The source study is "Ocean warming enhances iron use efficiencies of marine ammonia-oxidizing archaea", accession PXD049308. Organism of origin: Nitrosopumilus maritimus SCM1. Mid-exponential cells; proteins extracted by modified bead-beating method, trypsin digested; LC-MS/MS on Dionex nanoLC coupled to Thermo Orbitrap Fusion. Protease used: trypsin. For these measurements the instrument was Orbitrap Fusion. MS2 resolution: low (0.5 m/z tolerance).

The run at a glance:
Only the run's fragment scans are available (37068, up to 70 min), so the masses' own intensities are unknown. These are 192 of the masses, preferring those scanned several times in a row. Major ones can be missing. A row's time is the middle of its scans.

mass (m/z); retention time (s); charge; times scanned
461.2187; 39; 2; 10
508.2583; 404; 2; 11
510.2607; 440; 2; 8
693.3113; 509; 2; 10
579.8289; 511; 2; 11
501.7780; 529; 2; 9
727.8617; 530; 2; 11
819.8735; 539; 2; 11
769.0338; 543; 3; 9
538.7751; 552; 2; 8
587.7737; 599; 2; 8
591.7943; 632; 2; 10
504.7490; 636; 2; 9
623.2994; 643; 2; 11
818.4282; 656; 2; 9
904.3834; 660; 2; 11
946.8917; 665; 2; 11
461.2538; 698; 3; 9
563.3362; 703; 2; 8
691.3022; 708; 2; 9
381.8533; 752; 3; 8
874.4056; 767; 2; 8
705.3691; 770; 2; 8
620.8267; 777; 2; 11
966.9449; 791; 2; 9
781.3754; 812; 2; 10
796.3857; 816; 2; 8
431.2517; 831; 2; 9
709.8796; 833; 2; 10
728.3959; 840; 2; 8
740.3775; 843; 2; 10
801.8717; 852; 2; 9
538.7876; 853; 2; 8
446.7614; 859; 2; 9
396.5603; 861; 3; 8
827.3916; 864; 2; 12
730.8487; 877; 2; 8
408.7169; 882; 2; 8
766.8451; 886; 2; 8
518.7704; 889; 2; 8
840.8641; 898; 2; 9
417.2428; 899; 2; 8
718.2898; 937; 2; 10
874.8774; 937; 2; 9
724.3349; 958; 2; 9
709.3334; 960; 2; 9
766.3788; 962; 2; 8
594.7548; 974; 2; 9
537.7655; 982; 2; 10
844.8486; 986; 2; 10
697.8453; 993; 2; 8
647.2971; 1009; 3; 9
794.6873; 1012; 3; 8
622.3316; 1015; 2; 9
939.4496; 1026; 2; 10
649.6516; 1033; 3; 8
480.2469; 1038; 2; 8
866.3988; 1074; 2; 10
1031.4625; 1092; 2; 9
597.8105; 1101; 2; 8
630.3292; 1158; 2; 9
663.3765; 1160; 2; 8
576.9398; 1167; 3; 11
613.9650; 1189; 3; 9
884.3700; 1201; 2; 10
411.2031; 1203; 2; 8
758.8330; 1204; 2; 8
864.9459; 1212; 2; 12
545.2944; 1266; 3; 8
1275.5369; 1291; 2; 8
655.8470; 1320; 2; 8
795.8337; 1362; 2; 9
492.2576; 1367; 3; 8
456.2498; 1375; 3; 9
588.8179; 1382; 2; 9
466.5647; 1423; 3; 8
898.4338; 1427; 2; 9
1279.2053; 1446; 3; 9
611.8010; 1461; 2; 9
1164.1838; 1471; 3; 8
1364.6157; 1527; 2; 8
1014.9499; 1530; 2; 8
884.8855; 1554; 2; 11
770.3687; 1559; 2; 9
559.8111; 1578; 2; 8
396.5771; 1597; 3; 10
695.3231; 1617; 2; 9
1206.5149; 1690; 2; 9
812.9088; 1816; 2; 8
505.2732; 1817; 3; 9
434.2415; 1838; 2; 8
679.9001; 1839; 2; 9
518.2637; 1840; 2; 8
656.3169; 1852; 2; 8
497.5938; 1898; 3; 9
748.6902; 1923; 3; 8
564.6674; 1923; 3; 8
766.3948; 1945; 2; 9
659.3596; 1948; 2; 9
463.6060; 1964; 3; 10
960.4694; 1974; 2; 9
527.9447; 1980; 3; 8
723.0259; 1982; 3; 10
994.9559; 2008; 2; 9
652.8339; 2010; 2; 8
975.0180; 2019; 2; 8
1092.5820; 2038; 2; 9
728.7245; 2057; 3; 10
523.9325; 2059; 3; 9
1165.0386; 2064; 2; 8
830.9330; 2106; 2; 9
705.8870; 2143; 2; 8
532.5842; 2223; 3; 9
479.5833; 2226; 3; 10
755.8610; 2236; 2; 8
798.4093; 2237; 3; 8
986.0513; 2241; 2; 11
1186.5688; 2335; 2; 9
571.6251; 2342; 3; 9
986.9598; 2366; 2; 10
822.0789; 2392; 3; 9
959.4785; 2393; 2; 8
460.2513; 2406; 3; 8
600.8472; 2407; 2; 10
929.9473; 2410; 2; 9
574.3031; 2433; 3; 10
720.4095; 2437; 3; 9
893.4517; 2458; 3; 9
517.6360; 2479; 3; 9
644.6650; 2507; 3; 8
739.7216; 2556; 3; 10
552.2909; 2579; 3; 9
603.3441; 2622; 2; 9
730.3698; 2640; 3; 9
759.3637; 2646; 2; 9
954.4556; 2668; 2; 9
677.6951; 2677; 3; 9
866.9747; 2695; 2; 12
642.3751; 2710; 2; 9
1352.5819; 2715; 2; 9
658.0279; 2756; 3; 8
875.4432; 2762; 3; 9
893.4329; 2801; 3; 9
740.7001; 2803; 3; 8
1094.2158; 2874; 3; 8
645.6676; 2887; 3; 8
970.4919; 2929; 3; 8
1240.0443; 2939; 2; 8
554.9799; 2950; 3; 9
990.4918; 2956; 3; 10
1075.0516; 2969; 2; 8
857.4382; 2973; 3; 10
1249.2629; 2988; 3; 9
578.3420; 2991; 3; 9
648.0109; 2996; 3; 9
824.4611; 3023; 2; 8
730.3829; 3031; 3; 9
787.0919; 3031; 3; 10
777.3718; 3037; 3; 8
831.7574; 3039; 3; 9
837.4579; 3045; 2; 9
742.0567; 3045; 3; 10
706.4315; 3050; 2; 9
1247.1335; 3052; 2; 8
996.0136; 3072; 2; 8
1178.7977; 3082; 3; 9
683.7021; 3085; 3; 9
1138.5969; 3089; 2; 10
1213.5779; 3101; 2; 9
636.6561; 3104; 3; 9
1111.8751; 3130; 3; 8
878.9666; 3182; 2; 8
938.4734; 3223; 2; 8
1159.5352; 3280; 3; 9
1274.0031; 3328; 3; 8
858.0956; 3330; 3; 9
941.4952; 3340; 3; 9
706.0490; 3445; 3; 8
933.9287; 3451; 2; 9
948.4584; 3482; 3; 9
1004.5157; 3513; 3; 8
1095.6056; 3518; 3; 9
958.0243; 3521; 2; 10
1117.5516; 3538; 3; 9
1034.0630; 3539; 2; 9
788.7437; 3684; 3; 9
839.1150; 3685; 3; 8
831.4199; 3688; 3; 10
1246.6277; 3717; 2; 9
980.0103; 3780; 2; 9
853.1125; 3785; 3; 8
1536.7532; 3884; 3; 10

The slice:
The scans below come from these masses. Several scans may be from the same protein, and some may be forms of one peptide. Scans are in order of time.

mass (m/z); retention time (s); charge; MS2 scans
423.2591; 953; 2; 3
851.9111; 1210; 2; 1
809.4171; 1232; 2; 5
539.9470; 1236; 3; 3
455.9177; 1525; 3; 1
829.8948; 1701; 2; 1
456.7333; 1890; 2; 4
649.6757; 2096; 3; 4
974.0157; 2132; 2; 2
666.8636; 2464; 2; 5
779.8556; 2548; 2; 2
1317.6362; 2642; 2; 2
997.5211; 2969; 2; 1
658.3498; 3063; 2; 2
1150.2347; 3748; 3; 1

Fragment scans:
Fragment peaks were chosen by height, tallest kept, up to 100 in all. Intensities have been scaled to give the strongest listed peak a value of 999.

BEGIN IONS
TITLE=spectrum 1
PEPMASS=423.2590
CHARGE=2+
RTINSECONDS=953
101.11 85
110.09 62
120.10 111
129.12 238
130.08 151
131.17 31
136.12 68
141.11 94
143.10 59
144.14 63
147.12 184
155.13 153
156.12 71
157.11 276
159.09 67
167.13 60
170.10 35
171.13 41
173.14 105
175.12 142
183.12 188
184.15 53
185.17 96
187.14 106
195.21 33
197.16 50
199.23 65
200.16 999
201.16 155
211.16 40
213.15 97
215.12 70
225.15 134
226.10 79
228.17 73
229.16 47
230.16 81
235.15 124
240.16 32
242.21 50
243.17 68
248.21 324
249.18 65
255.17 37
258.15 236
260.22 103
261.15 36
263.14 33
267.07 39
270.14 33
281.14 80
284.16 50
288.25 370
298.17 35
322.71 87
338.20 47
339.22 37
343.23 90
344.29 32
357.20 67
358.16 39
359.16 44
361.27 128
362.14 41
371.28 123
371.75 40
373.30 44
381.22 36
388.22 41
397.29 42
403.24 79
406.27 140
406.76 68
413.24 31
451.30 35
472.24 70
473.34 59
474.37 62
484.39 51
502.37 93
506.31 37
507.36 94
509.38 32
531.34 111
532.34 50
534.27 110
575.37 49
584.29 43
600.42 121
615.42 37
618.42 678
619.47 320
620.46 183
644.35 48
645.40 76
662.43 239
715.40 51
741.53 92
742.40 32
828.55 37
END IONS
What it could be:
- NISGLITK [almost certain]
Identified fragments:
mz,ion
147.12,y_1
248.21,y_2
361.27,y_3
474.37,y_4
531.34,y_5
618.42,y_6
228.17,b_2
129.12,y_1-18
230.16,y_2-18
343.23,y_3-18
600.42,y_6-18
211.16,b_2-17
298.17,b_3-17
200.16,a_2
362.14,y_3+i
532.34,y_5+i
619.47,y_6+i

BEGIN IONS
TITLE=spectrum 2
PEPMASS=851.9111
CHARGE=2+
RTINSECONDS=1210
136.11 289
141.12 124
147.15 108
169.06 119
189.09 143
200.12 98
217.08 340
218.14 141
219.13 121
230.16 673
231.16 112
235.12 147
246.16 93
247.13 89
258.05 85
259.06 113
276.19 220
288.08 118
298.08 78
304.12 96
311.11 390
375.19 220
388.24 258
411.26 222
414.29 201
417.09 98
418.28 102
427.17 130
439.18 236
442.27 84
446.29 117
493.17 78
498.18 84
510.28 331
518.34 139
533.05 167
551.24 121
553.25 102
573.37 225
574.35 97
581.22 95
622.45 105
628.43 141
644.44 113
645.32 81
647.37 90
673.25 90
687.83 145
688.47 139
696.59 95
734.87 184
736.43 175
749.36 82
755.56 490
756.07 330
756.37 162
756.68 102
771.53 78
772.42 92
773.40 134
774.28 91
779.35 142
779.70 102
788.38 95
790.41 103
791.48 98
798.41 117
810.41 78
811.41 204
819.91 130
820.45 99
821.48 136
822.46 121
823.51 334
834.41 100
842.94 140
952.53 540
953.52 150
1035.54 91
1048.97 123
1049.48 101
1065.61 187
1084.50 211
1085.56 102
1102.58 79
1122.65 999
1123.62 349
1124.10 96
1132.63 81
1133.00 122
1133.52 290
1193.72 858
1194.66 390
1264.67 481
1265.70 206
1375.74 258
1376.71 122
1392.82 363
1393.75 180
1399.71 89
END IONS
What it could be:
- YM[Oxidation]QAAGIESNAYGLAK [almost certain]
Identified fragments:
mz,ion
147.15,y_1
388.24,y_4
551.24,y_5
622.45,y_6
736.43,y_7
823.51,y_8
952.53,y_9
1065.61,y_10
1122.65,y_11
1193.72,y_12
1264.67,y_13
1392.82,y_14
311.11,b_2
439.18,b_3
510.28,b_4
581.22,b_5
1375.74,y_14-17
493.17,b_4-17
411.26,a_3
842.94,p-18^2
953.52,y_9+i
1123.62,y_11+i
1194.66,y_12+i
1265.70,y_13+i
1376.71,y_14-17+i
1393.75,y_14+i

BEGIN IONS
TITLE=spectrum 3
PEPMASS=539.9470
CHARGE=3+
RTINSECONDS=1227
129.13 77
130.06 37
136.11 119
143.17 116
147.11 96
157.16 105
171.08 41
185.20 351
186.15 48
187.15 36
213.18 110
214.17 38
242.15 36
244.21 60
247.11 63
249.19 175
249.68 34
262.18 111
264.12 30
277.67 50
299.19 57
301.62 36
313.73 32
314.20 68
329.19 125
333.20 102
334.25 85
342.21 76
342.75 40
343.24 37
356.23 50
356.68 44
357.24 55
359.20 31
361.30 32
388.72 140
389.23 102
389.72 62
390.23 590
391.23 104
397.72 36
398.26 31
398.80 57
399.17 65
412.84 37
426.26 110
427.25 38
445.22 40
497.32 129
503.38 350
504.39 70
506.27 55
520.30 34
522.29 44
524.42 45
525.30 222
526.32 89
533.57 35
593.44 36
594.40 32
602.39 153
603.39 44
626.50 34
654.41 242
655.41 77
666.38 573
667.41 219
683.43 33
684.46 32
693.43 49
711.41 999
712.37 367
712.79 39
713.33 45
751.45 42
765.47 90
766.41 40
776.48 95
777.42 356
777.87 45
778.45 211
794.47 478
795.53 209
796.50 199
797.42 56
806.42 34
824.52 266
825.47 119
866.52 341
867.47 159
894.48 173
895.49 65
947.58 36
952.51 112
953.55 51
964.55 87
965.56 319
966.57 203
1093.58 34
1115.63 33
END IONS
What it could be:
- GRDPVEGIQYIGADK [almost certain]
Identified fragments:
mz,ion
147.11,y_1
262.18,y_2
333.20,y_3
390.23,y_4
503.38,y_5
666.38,y_6
794.47,y_7
397.72,y_7^2
964.55,y_9
1093.58,y_10
329.19,b_3
426.26,b_4
525.30,b_5
654.41,b_6
711.41,b_7
356.23,b_7^2
824.52,b_8
412.84,b_8^2
952.51,b_9
1115.63,b_10
129.13,y_1-18
244.21,y_2-18
776.48,y_7-18
777.42,y_7-17
388.72,y_7-18^2
693.43,b_7-18
497.32,a_5
136.11,imm(Y)
391.23,y_4+i
427.25,b_4+i
504.39,y_5+i
526.32,b_5+i
655.41,b_6+i
667.41,y_6+i
712.37,b_7+i
795.53,y_7+i
825.47,b_8+i
953.55,b_9+i

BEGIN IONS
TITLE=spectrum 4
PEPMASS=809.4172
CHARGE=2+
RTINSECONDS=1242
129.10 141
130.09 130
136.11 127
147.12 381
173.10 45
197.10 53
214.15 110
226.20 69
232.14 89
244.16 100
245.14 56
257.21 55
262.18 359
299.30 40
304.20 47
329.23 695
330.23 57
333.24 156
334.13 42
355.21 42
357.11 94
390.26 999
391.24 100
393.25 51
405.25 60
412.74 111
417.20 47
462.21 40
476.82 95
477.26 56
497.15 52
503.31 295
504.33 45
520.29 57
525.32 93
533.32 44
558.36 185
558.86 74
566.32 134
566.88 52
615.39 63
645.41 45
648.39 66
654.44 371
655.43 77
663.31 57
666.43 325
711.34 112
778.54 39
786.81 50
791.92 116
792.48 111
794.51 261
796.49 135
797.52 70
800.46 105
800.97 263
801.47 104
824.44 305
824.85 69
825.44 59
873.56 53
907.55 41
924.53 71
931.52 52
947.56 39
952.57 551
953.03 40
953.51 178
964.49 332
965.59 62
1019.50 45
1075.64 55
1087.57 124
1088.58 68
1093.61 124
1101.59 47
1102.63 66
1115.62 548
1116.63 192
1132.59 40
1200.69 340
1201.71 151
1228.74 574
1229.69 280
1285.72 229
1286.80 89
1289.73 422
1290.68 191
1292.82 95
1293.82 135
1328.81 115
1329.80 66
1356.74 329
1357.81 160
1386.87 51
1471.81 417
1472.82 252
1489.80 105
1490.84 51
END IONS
The same neutral mass as scan 3, in a different charge state and at about the same time. Shared peaks include that scan's y_2, y_3, y_4, y_5, y_6, y_7, y_9 and y_10.
What it could be:
- GRDPVEGIQYIGADK [almost certain]
Identified fragments:
mz,ion
147.12,y_1
262.18,y_2
333.24,y_3
390.26,y_4
503.31,y_5
666.43,y_6
794.51,y_7
907.55,y_8
964.49,y_9
1093.61,y_10
1289.73,y_12
645.41,y_12^2
214.15,b_2
329.23,b_3
525.32,b_5
654.44,b_6
711.34,b_7
824.44,b_8
412.74,b_8^2
952.57,b_9
476.82,b_9^2
1115.62,b_10
558.36,b_10^2
1228.74,b_11
1285.72,b_12
1356.74,b_13
1471.81,b_14
129.10,y_1-18
244.16,y_2-18
648.39,y_6-18
947.56,y_9-17
1075.64,y_10-18
1386.87,y_13-18
197.10,b_2-17
796.49,a_8
924.53,a_9
1087.57,a_10
800.46,p-18^2
136.11,imm(Y)
391.24,y_4+i
504.33,y_5+i
655.43,b_6+i
965.59,y_9+i
1116.63,b_10+i
1229.69,b_11+i
1286.80,b_12+i
1290.68,y_12+i
1357.81,b_13+i
1472.82,b_14+i

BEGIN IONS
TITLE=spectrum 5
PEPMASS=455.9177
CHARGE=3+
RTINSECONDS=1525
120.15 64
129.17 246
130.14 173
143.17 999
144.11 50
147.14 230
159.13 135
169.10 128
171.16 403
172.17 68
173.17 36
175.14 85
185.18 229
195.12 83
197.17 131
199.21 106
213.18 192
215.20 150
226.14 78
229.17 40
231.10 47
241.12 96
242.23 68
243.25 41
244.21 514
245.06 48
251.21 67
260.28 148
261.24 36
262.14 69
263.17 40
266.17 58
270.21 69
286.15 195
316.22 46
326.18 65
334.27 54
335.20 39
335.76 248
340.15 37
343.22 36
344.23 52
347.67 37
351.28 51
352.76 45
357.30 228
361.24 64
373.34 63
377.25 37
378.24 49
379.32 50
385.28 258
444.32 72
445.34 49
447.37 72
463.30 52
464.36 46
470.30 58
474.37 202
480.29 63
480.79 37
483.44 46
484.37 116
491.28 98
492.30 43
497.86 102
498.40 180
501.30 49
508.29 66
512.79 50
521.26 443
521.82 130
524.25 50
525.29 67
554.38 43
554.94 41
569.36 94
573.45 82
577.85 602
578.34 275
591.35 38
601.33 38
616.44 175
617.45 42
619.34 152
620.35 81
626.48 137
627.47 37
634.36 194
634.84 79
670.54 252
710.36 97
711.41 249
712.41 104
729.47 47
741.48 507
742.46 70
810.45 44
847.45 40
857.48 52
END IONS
What it could be:
- EEIHQIDQLLK [highly likely]
Identified fragments:
mz,ion
147.14,y_1
260.28,y_2
373.34,y_3
501.30,y_4
616.44,y_5
729.47,y_6
857.48,y_7
129.17,y_1-18
484.37,y_4-17
241.12,b_2-18
491.28,b_4-18
344.23,a_3
619.34,y_10^2 or b_5-18
492.30,b_4-18+i
617.45,y_5+i

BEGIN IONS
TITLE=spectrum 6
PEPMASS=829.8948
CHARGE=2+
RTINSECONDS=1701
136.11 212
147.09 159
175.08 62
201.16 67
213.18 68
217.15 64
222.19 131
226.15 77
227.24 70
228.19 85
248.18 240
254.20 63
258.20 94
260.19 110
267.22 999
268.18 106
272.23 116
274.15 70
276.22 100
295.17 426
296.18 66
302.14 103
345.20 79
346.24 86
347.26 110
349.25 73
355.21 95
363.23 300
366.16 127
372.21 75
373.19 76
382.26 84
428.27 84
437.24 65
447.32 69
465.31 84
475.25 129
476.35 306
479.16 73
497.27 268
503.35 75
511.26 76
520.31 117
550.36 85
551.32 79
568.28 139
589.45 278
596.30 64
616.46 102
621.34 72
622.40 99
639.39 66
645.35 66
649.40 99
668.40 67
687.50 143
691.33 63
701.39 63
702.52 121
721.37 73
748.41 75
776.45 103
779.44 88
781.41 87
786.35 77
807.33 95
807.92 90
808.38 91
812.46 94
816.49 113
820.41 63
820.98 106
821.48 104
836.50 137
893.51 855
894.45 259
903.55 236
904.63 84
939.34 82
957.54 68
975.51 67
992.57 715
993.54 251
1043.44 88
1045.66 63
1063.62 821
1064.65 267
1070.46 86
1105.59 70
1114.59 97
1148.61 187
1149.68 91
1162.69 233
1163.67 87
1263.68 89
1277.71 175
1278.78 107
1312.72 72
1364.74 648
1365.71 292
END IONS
What it could be:
- MYSDVC[Carbamidomethyl]SNIIIDTK [almost certain]
Identified fragments:
mz,ion
147.09,y_1
248.18,y_2
363.23,y_3
476.35,y_4
589.45,y_5
702.52,y_6
816.49,y_7
903.55,y_8
1063.62,y_9
1162.69,y_10
1277.71,y_11
639.39,y_11^2
1364.74,y_12
295.17,b_2
382.26,b_3
497.27,b_4
596.30,b_5
957.54,b_8
1070.46,b_9
345.20,y_3-18
346.24,y_3-17
1045.66,y_9-18
479.16,b_4-18
939.34,b_8-18
267.22,a_2
568.28,a_5
820.98,p-18^2
136.11,imm(Y)
904.63,y_8+i
1064.65,y_9+i
1163.67,y_10+i
1278.78,y_11+i
1365.71,y_12+i

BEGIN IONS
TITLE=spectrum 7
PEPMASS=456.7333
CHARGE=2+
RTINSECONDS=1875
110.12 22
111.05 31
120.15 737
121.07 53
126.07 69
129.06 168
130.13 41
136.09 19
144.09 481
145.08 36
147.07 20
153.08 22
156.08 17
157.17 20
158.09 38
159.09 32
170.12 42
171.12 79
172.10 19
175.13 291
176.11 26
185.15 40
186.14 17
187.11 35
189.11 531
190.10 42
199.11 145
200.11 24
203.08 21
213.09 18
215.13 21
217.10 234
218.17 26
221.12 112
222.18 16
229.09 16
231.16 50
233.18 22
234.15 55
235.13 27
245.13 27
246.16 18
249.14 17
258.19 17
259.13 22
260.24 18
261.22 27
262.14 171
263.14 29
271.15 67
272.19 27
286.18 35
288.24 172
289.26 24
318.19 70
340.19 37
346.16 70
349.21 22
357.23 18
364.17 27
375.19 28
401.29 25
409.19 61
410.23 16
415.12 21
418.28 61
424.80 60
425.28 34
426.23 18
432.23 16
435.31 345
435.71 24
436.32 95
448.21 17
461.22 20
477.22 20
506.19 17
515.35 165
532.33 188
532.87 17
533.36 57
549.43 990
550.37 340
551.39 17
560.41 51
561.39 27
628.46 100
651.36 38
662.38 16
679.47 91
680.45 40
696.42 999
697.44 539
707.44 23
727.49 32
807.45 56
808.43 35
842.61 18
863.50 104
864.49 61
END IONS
What it could be:
- DTFNFLR [almost certain]
Identified fragments:
mz,ion
175.13,y_1
288.24,y_2
435.31,y_3
549.43,y_4
696.42,y_5
217.10,b_2
364.17,b_3
158.09,y_1-17
418.28,y_3-17
532.33,y_4-17
679.47,y_5-17
199.11,b_2-18
346.16,b_3-18
189.11,a_2
120.15,imm(F)
550.37,y_4+i
680.45,y_5-17+i
697.44,y_5+i

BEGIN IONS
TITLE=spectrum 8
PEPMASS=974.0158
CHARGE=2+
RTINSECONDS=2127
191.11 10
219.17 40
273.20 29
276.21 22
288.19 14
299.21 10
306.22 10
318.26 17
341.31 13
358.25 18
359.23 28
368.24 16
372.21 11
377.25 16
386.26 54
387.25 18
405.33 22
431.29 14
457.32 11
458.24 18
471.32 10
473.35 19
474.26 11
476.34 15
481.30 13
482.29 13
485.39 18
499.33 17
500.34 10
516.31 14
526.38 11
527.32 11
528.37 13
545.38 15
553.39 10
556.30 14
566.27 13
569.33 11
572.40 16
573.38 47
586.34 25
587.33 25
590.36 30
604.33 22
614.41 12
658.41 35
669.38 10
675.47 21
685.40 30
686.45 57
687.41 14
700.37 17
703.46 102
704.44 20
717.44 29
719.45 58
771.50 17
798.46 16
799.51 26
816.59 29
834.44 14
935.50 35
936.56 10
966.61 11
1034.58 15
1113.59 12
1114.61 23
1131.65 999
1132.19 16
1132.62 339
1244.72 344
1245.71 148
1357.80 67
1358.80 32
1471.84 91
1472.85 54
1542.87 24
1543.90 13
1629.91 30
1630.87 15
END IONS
What it could be:
- FAVSANIIPVTDNSIETR [almost certain]
Identified fragments:
mz,ion
276.21,y_2
719.45,y_6
935.50,y_8
1131.65,y_10
1244.72,y_11
1357.80,y_12
1471.84,y_13
1629.91,y_15
219.17,b_2
590.36,b_6
703.46,b_7
816.59,b_8
587.33,y_5-18
1114.61,y_10-17
573.38,b_6-17
685.40,b_7-18
686.45,b_7-17
799.51,b_8-17
675.47,a_7
687.41,b_7-17+i
704.44,b_7+i
936.56,y_8+i
1245.71,y_11+i
1358.80,y_12+i
1472.85,y_13+i
1630.87,y_15+i

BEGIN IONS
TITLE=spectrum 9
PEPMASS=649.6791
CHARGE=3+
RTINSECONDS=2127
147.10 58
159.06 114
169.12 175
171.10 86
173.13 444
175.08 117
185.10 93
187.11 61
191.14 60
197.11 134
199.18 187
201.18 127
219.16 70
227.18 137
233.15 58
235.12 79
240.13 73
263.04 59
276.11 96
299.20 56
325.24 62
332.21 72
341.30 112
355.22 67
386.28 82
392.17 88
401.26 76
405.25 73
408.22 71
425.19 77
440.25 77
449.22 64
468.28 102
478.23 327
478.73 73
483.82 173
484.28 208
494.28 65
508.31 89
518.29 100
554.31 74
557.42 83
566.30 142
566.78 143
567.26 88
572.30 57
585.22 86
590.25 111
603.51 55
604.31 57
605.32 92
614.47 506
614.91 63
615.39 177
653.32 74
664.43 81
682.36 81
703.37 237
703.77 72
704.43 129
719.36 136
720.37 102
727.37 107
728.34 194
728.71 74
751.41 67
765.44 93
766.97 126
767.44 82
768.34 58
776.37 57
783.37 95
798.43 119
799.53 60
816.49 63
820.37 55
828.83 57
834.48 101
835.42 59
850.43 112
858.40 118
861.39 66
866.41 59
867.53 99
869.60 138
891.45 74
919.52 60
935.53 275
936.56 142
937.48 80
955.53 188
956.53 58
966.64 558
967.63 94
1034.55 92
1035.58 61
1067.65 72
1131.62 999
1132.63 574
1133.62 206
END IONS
Same neutral mass as scan 8, at another charge and at about the same time. Shared peaks include that scan's b_2, b_6, b_7, y_2, y_6, y_8 and y_10.
What it could be:
- FAVSANIIPVTDNSIETR [almost certain]
Identified fragments:
mz,ion
175.08,y_1
276.11,y_2
518.29,y_4
605.32,y_5
719.36,y_6
834.48,y_7
935.53,y_8
468.28,y_8^2
1034.55,y_9
1131.62,y_10
566.78,y_10^2
219.16,b_2
590.25,b_6
703.37,b_7
201.18,b_2-18
572.30,b_6-18
798.43,b_8-18
191.14,a_2
557.42,b_11^2 or y_10-18^2
835.42,y_7+i
936.56,y_8+i
1035.58,y_9+i
1132.63,y_10+i

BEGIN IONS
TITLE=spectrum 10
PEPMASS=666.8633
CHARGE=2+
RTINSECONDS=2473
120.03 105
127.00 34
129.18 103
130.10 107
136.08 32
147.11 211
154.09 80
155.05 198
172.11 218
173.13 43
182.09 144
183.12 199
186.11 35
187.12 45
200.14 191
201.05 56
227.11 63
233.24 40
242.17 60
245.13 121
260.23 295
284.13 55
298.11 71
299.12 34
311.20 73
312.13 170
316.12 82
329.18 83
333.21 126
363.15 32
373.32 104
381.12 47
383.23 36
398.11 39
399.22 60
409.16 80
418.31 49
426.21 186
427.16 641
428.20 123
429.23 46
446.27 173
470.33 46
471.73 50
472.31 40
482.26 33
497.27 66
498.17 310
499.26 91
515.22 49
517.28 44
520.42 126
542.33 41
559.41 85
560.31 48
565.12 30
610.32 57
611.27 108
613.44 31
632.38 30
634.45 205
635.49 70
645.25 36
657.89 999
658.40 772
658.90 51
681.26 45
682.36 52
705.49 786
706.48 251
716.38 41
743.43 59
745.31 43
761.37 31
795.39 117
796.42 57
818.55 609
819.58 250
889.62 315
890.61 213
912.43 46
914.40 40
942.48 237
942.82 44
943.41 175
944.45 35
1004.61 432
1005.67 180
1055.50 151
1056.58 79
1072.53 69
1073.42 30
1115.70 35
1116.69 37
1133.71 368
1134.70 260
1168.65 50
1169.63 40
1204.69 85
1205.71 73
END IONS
What it could be:
- QAEDALANFILK [almost certain]
Identified fragments:
mz,ion
147.11,y_1
260.23,y_2
373.32,y_3
520.42,y_4
634.45,y_5
705.49,y_6
818.55,y_7
889.62,y_8
1004.61,y_9
1133.71,y_10
1204.69,y_11
200.14,b_2
329.18,b_3
515.22,b_5
129.18,y_1-18
130.10,y_1-17
242.17,y_2-18
1115.70,y_10-18
1116.69,y_10-17
182.09,b_2-18
183.12,b_2-17
311.20,b_3-18
312.13,b_3-17
426.21,b_4-18
427.16,b_4-17
497.27,b_5-18
498.17,b_5-17
610.32,b_6-18
611.27,b_6-17
681.26,b_7-18
682.36,b_7-17
795.39,b_8-18
942.48,b_9-18
1055.50,b_10-18
1168.65,b_11-18
172.11,a_2
657.89,p-18^2
120.03,imm(F)
428.20,b_4-17+i
499.26,b_5-17+i
635.49,y_5+i
706.48,y_6+i
819.58,y_7+i
890.61,y_8+i
1005.67,y_9+i
1134.70,y_10+i
1205.71,y_11+i

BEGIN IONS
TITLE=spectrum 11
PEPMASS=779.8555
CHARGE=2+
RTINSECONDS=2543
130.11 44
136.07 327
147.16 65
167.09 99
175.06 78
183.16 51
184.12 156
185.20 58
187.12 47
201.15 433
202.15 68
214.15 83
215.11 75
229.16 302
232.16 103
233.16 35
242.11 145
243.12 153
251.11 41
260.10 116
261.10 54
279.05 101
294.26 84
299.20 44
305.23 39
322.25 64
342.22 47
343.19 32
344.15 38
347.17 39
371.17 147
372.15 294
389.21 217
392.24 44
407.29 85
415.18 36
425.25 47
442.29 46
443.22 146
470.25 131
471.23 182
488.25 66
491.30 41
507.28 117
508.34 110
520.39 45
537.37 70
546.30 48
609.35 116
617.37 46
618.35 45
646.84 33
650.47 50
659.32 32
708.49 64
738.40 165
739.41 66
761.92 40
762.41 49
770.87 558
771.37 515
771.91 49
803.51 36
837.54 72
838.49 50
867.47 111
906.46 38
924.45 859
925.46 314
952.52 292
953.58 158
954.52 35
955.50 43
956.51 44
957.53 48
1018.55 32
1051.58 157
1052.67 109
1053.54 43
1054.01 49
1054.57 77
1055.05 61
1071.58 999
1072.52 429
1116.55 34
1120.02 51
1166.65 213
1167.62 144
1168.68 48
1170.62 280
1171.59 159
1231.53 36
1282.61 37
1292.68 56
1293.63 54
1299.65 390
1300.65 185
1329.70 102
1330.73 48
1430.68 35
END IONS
What it could be:
- QMEVFGEETWFR [almost certain]
Identified fragments:
mz,ion
175.06,y_1
322.25,y_2
508.34,y_3
609.35,y_4
738.40,y_5
867.47,y_6
924.45,y_7
1071.58,y_8
1170.62,y_9
1299.65,y_10
650.47,y_10^2
1430.68,y_11
260.10,b_2
389.21,b_3
488.25,b_4
1051.58,b_9
305.23,y_2-17
491.30,y_3-17
906.46,y_7-18
1054.57,y_8-17
1282.61,y_10-17
242.11,b_2-18
243.12,b_2-17
371.17,b_3-18
372.15,b_3-17
470.25,b_4-18
471.23,b_4-17
617.37,b_5-18
803.51,b_7-18
232.16,a_2
770.87,p-18^2
739.41,y_5+i
925.46,y_7+i
1052.67,b_9+i
1072.52,y_8+i
1171.59,y_9+i
1300.65,y_10+i

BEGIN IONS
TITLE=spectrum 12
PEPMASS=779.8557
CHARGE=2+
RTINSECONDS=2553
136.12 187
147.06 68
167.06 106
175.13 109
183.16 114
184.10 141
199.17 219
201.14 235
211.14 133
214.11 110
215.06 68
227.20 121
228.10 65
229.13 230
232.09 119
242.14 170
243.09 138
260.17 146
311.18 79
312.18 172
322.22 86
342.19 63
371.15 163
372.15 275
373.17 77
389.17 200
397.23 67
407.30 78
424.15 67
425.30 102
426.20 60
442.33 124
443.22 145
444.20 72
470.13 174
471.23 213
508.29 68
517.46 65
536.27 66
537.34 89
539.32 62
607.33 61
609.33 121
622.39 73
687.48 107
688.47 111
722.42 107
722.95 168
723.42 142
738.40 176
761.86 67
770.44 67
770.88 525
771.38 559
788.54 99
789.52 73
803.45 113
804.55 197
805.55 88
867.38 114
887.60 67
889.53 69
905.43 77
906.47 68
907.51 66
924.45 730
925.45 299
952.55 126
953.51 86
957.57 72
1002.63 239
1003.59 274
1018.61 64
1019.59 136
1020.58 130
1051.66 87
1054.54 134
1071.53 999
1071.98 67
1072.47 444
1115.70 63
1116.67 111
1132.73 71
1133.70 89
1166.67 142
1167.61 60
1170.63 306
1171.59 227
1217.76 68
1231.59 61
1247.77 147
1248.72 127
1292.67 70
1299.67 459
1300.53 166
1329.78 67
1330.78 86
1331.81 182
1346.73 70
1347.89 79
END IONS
Same precursor as scan 11 and at about the same time. Shared peaks include scan 11's y_3, y_4, y_5, y_6, y_7, y_8, y_9 and y_10.
What it could be:
- QMEVFGEETWFR [almost certain]
Identified fragments:
mz,ion
175.13,y_1
322.22,y_2
508.29,y_3
609.33,y_4
738.40,y_5
867.38,y_6
924.45,y_7
1071.53,y_8
536.27,y_8^2
1170.63,y_9
1299.67,y_10
260.17,b_2
389.17,b_3
1054.54,y_8-17
242.14,b_2-18
371.15,b_3-18
372.15,b_3-17
471.23,b_4-17
803.45,b_7-18
232.09,a_2
607.33,a_5
770.88,p-18^2
373.17,b_3-17+i
925.45,y_7+i
1171.59,y_9+i
1300.53,y_10+i

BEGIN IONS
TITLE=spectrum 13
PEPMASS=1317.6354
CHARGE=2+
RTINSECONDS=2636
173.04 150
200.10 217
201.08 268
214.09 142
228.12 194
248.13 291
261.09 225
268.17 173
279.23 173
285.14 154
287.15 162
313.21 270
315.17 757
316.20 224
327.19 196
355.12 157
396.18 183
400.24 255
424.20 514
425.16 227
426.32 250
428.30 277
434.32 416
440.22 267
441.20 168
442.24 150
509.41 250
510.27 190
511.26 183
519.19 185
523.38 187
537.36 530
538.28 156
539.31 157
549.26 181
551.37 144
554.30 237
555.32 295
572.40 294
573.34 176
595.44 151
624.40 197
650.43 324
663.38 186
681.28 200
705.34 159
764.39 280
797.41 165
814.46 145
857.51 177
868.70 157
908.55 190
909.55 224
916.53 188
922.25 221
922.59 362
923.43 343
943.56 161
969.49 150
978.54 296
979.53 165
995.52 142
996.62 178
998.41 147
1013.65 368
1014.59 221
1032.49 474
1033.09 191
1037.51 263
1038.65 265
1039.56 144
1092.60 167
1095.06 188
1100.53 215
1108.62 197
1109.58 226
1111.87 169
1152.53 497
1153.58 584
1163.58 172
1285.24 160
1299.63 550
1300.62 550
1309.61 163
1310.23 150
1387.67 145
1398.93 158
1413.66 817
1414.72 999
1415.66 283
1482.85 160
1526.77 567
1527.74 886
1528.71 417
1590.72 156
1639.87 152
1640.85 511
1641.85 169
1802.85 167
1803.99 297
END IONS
What it could be:
- SLNIGSPYYIINFDDGTNTDSVTK [almost certain]
Identified fragments:
mz,ion
248.13,y_2
434.32,y_4
549.26,y_5
650.43,y_6
764.39,y_7
922.59,y_9
1037.51,y_10
1152.53,y_11
1299.63,y_12
1413.66,y_13
1526.77,y_14
1639.87,y_15
1802.85,y_16
201.08,b_2
315.17,b_3
428.30,b_4
572.40,b_6
995.52,b_9
1108.62,b_10
1482.85,b_13
554.30,b_6-18
555.32,b_6-17
814.46,b_8-18
978.54,b_9-17
287.15,a_3
400.24,a_4
979.53,b_9-17+i
1300.62,y_12+i

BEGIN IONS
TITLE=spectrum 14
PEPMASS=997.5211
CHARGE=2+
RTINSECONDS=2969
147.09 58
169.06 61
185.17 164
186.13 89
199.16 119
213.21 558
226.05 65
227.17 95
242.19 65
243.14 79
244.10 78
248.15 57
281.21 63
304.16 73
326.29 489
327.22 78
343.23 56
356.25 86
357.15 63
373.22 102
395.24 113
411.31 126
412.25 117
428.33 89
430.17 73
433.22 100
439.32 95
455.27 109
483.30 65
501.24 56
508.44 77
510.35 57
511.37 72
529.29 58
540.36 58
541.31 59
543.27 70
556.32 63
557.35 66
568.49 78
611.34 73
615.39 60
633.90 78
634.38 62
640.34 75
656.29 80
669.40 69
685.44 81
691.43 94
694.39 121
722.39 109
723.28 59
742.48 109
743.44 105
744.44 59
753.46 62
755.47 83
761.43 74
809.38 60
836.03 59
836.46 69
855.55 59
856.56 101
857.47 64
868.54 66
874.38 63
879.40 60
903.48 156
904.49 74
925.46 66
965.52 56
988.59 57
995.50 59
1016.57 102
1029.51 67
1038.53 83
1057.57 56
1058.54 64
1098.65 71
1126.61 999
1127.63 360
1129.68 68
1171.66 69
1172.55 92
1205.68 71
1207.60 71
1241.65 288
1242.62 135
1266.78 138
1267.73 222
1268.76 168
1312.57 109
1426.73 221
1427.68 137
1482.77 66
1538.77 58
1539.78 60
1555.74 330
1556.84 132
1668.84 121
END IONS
What it could be:
- IVLIENADPGYDWLFTK [almost certain]
Identified fragments:
mz,ion
147.09,y_1
248.15,y_2
395.24,y_3
508.44,y_4
694.39,y_5
809.38,y_6
1029.51,y_8
1126.61,y_9
1241.65,y_10
1312.57,y_11
1426.73,y_12
1555.74,y_13
1668.84,y_14
213.21,b_2
326.29,b_3
439.32,b_4
568.49,b_5
753.46,b_7
868.54,b_8
965.52,b_9
1538.77,y_13-17
185.17,a_2
411.31,a_4
540.36,a_5
988.59,p-18^2
1127.63,y_9+i
1242.62,y_10+i
1427.68,y_12+i
1539.78,y_13-17+i
1556.84,y_13+i

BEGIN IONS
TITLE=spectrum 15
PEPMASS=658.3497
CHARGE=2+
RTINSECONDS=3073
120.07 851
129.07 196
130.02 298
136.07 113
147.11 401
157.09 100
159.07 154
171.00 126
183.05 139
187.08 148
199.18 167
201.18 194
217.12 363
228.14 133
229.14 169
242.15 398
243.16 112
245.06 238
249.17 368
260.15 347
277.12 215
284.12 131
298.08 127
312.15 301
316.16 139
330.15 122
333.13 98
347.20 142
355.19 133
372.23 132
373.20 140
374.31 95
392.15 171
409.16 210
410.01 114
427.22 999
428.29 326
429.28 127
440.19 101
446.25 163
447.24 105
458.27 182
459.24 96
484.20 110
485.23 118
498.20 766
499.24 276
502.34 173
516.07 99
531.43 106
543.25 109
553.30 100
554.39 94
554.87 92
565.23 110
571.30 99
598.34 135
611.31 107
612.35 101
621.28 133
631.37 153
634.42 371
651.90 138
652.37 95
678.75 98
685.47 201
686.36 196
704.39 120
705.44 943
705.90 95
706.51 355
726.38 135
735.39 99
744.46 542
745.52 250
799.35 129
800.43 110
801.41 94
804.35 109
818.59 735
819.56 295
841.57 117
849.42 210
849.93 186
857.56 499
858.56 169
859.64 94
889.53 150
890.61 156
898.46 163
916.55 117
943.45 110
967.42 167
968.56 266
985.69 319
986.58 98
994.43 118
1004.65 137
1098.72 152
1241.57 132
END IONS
Relative to scan 10, this peptide measures about 17.03 Da lighter. The peaks in common include that scan's y_1, y_2, y_3, y_5, y_6, y_7, y_8 and y_9. Moved by the same mass: that scan's b_2 to 183.05, b_3 to 312.15, b_5 to 498.20.
What it could be:
- [Gln->pyro-Glu]-QAEDALANFILK [almost certain]
Identified fragments:
mz,ion
147.11,y_1
260.15,y_2
373.20,y_3
634.42,y_5
705.44,y_6
818.59,y_7
889.53,y_8
1004.65,y_9
183.05,b_2
312.15,b_3
427.22,b_4
498.20,b_5
611.31,b_6
943.45,b_9
242.15,y_2-18
502.34,y_4-18
409.16,b_4-18
284.12,a_3
120.07,imm(F)
428.29,b_4+i
499.24,b_5+i
819.56,y_7+i

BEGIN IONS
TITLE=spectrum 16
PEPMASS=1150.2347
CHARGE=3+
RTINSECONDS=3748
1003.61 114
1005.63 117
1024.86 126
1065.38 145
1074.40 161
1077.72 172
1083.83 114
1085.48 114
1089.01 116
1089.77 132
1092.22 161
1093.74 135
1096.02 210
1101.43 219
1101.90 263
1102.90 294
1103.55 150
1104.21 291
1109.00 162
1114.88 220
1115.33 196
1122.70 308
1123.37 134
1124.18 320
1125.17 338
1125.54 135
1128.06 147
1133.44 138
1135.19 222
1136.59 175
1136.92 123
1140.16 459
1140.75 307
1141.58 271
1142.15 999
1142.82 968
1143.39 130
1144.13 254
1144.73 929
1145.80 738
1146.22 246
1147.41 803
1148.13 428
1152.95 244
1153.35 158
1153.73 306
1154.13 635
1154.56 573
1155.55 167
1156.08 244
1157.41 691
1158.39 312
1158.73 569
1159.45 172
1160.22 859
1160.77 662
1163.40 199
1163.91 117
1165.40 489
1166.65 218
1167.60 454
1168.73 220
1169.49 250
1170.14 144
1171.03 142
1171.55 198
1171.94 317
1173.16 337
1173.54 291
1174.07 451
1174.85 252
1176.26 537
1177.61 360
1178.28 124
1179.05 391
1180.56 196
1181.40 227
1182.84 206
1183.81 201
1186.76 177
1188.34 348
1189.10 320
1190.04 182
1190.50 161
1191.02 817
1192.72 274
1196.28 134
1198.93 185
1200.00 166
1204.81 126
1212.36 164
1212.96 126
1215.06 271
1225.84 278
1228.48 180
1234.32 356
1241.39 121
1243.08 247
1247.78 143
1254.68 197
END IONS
What it could be:
- ILENFMNTLQTPLSDIQHDLNSYVNGDLSR at M+1 [less likely]
- ILENFMNTLQTPLSDIQHDLNSYVN[Deamidated]GDLSR [less likely]
The 1 Da shift has two readings: isotope or deamidation.
Identified fragments for the leading candidate:
mz,ion
1122.70,y_20^2

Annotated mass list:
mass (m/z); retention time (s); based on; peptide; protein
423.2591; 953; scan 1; NISGLITK; PEP-utilising enzyme mobile domain-containing protein (A9A3C7)
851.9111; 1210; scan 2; YM[Oxidation]QAAGIESNAYGLAK; LPPG domain containing protein (A9A393)
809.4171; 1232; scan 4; GRDPVEGIQYIGADK; LPPG domain containing protein (A9A393)
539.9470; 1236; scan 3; GRDPVEGIQYIGADK; LPPG domain containing protein (A9A393)
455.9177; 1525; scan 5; EEIHQIDQLLK; PEP-utilising enzyme mobile domain-containing protein (A9A3C7)
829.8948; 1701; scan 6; MYSDVC[Carbamidomethyl]SNIIIDTK; LPPG domain containing protein (A9A393)
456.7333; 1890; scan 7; DTFNFLR; LPPG domain containing protein (A9A393)
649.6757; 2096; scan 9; FAVSANIIPVTDNSIETR; LPPG domain containing protein (A9A393)
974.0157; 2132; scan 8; FAVSANIIPVTDNSIETR; LPPG domain containing protein (A9A393)
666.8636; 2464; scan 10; QAEDALANFILK; LPPG domain containing protein (A9A393)
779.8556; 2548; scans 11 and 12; QMEVFGEETWFR; LPPG domain containing protein (A9A393)
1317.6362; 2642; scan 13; SLNIGSPYYIINFDDGTNTDSVTK; PEP-utilising enzyme mobile domain-containing protein (A9A3C7)
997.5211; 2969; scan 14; IVLIENADPGYDWLFTK; PEP-utilising enzyme mobile domain-containing protein (A9A3C7)
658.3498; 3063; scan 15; [Gln->pyro-Glu]-QAEDALANFILK; LPPG domain containing protein (A9A393)
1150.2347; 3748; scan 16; ILENFMNTLQTPLSDIQHDLNSYVNGDLSR at M+1 (only a guess); PEP-utilising enzyme mobile domain-containing protein (A9A3C7), if the peptide is right

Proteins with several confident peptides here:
- Scans 1, 5, 13 and 14: 4 peptides of PEP-utilising enzyme mobile domain-containing protein (Nmar_0660, A9A3C7). These scans cover residues 140-163, 394-404 and 720-744 of its 815 residues. Scan 16 may belong here too.
- Scans 2, 3, 4, 6, 7, 8, 9, 10, 11, 12 and 15: 7 peptides of LPPG domain containing protein (Nmar_0626, A9A393). These scans cover residues 81-99, 132-149, 168-182, 249-278 and 304-315 of its 319 residues.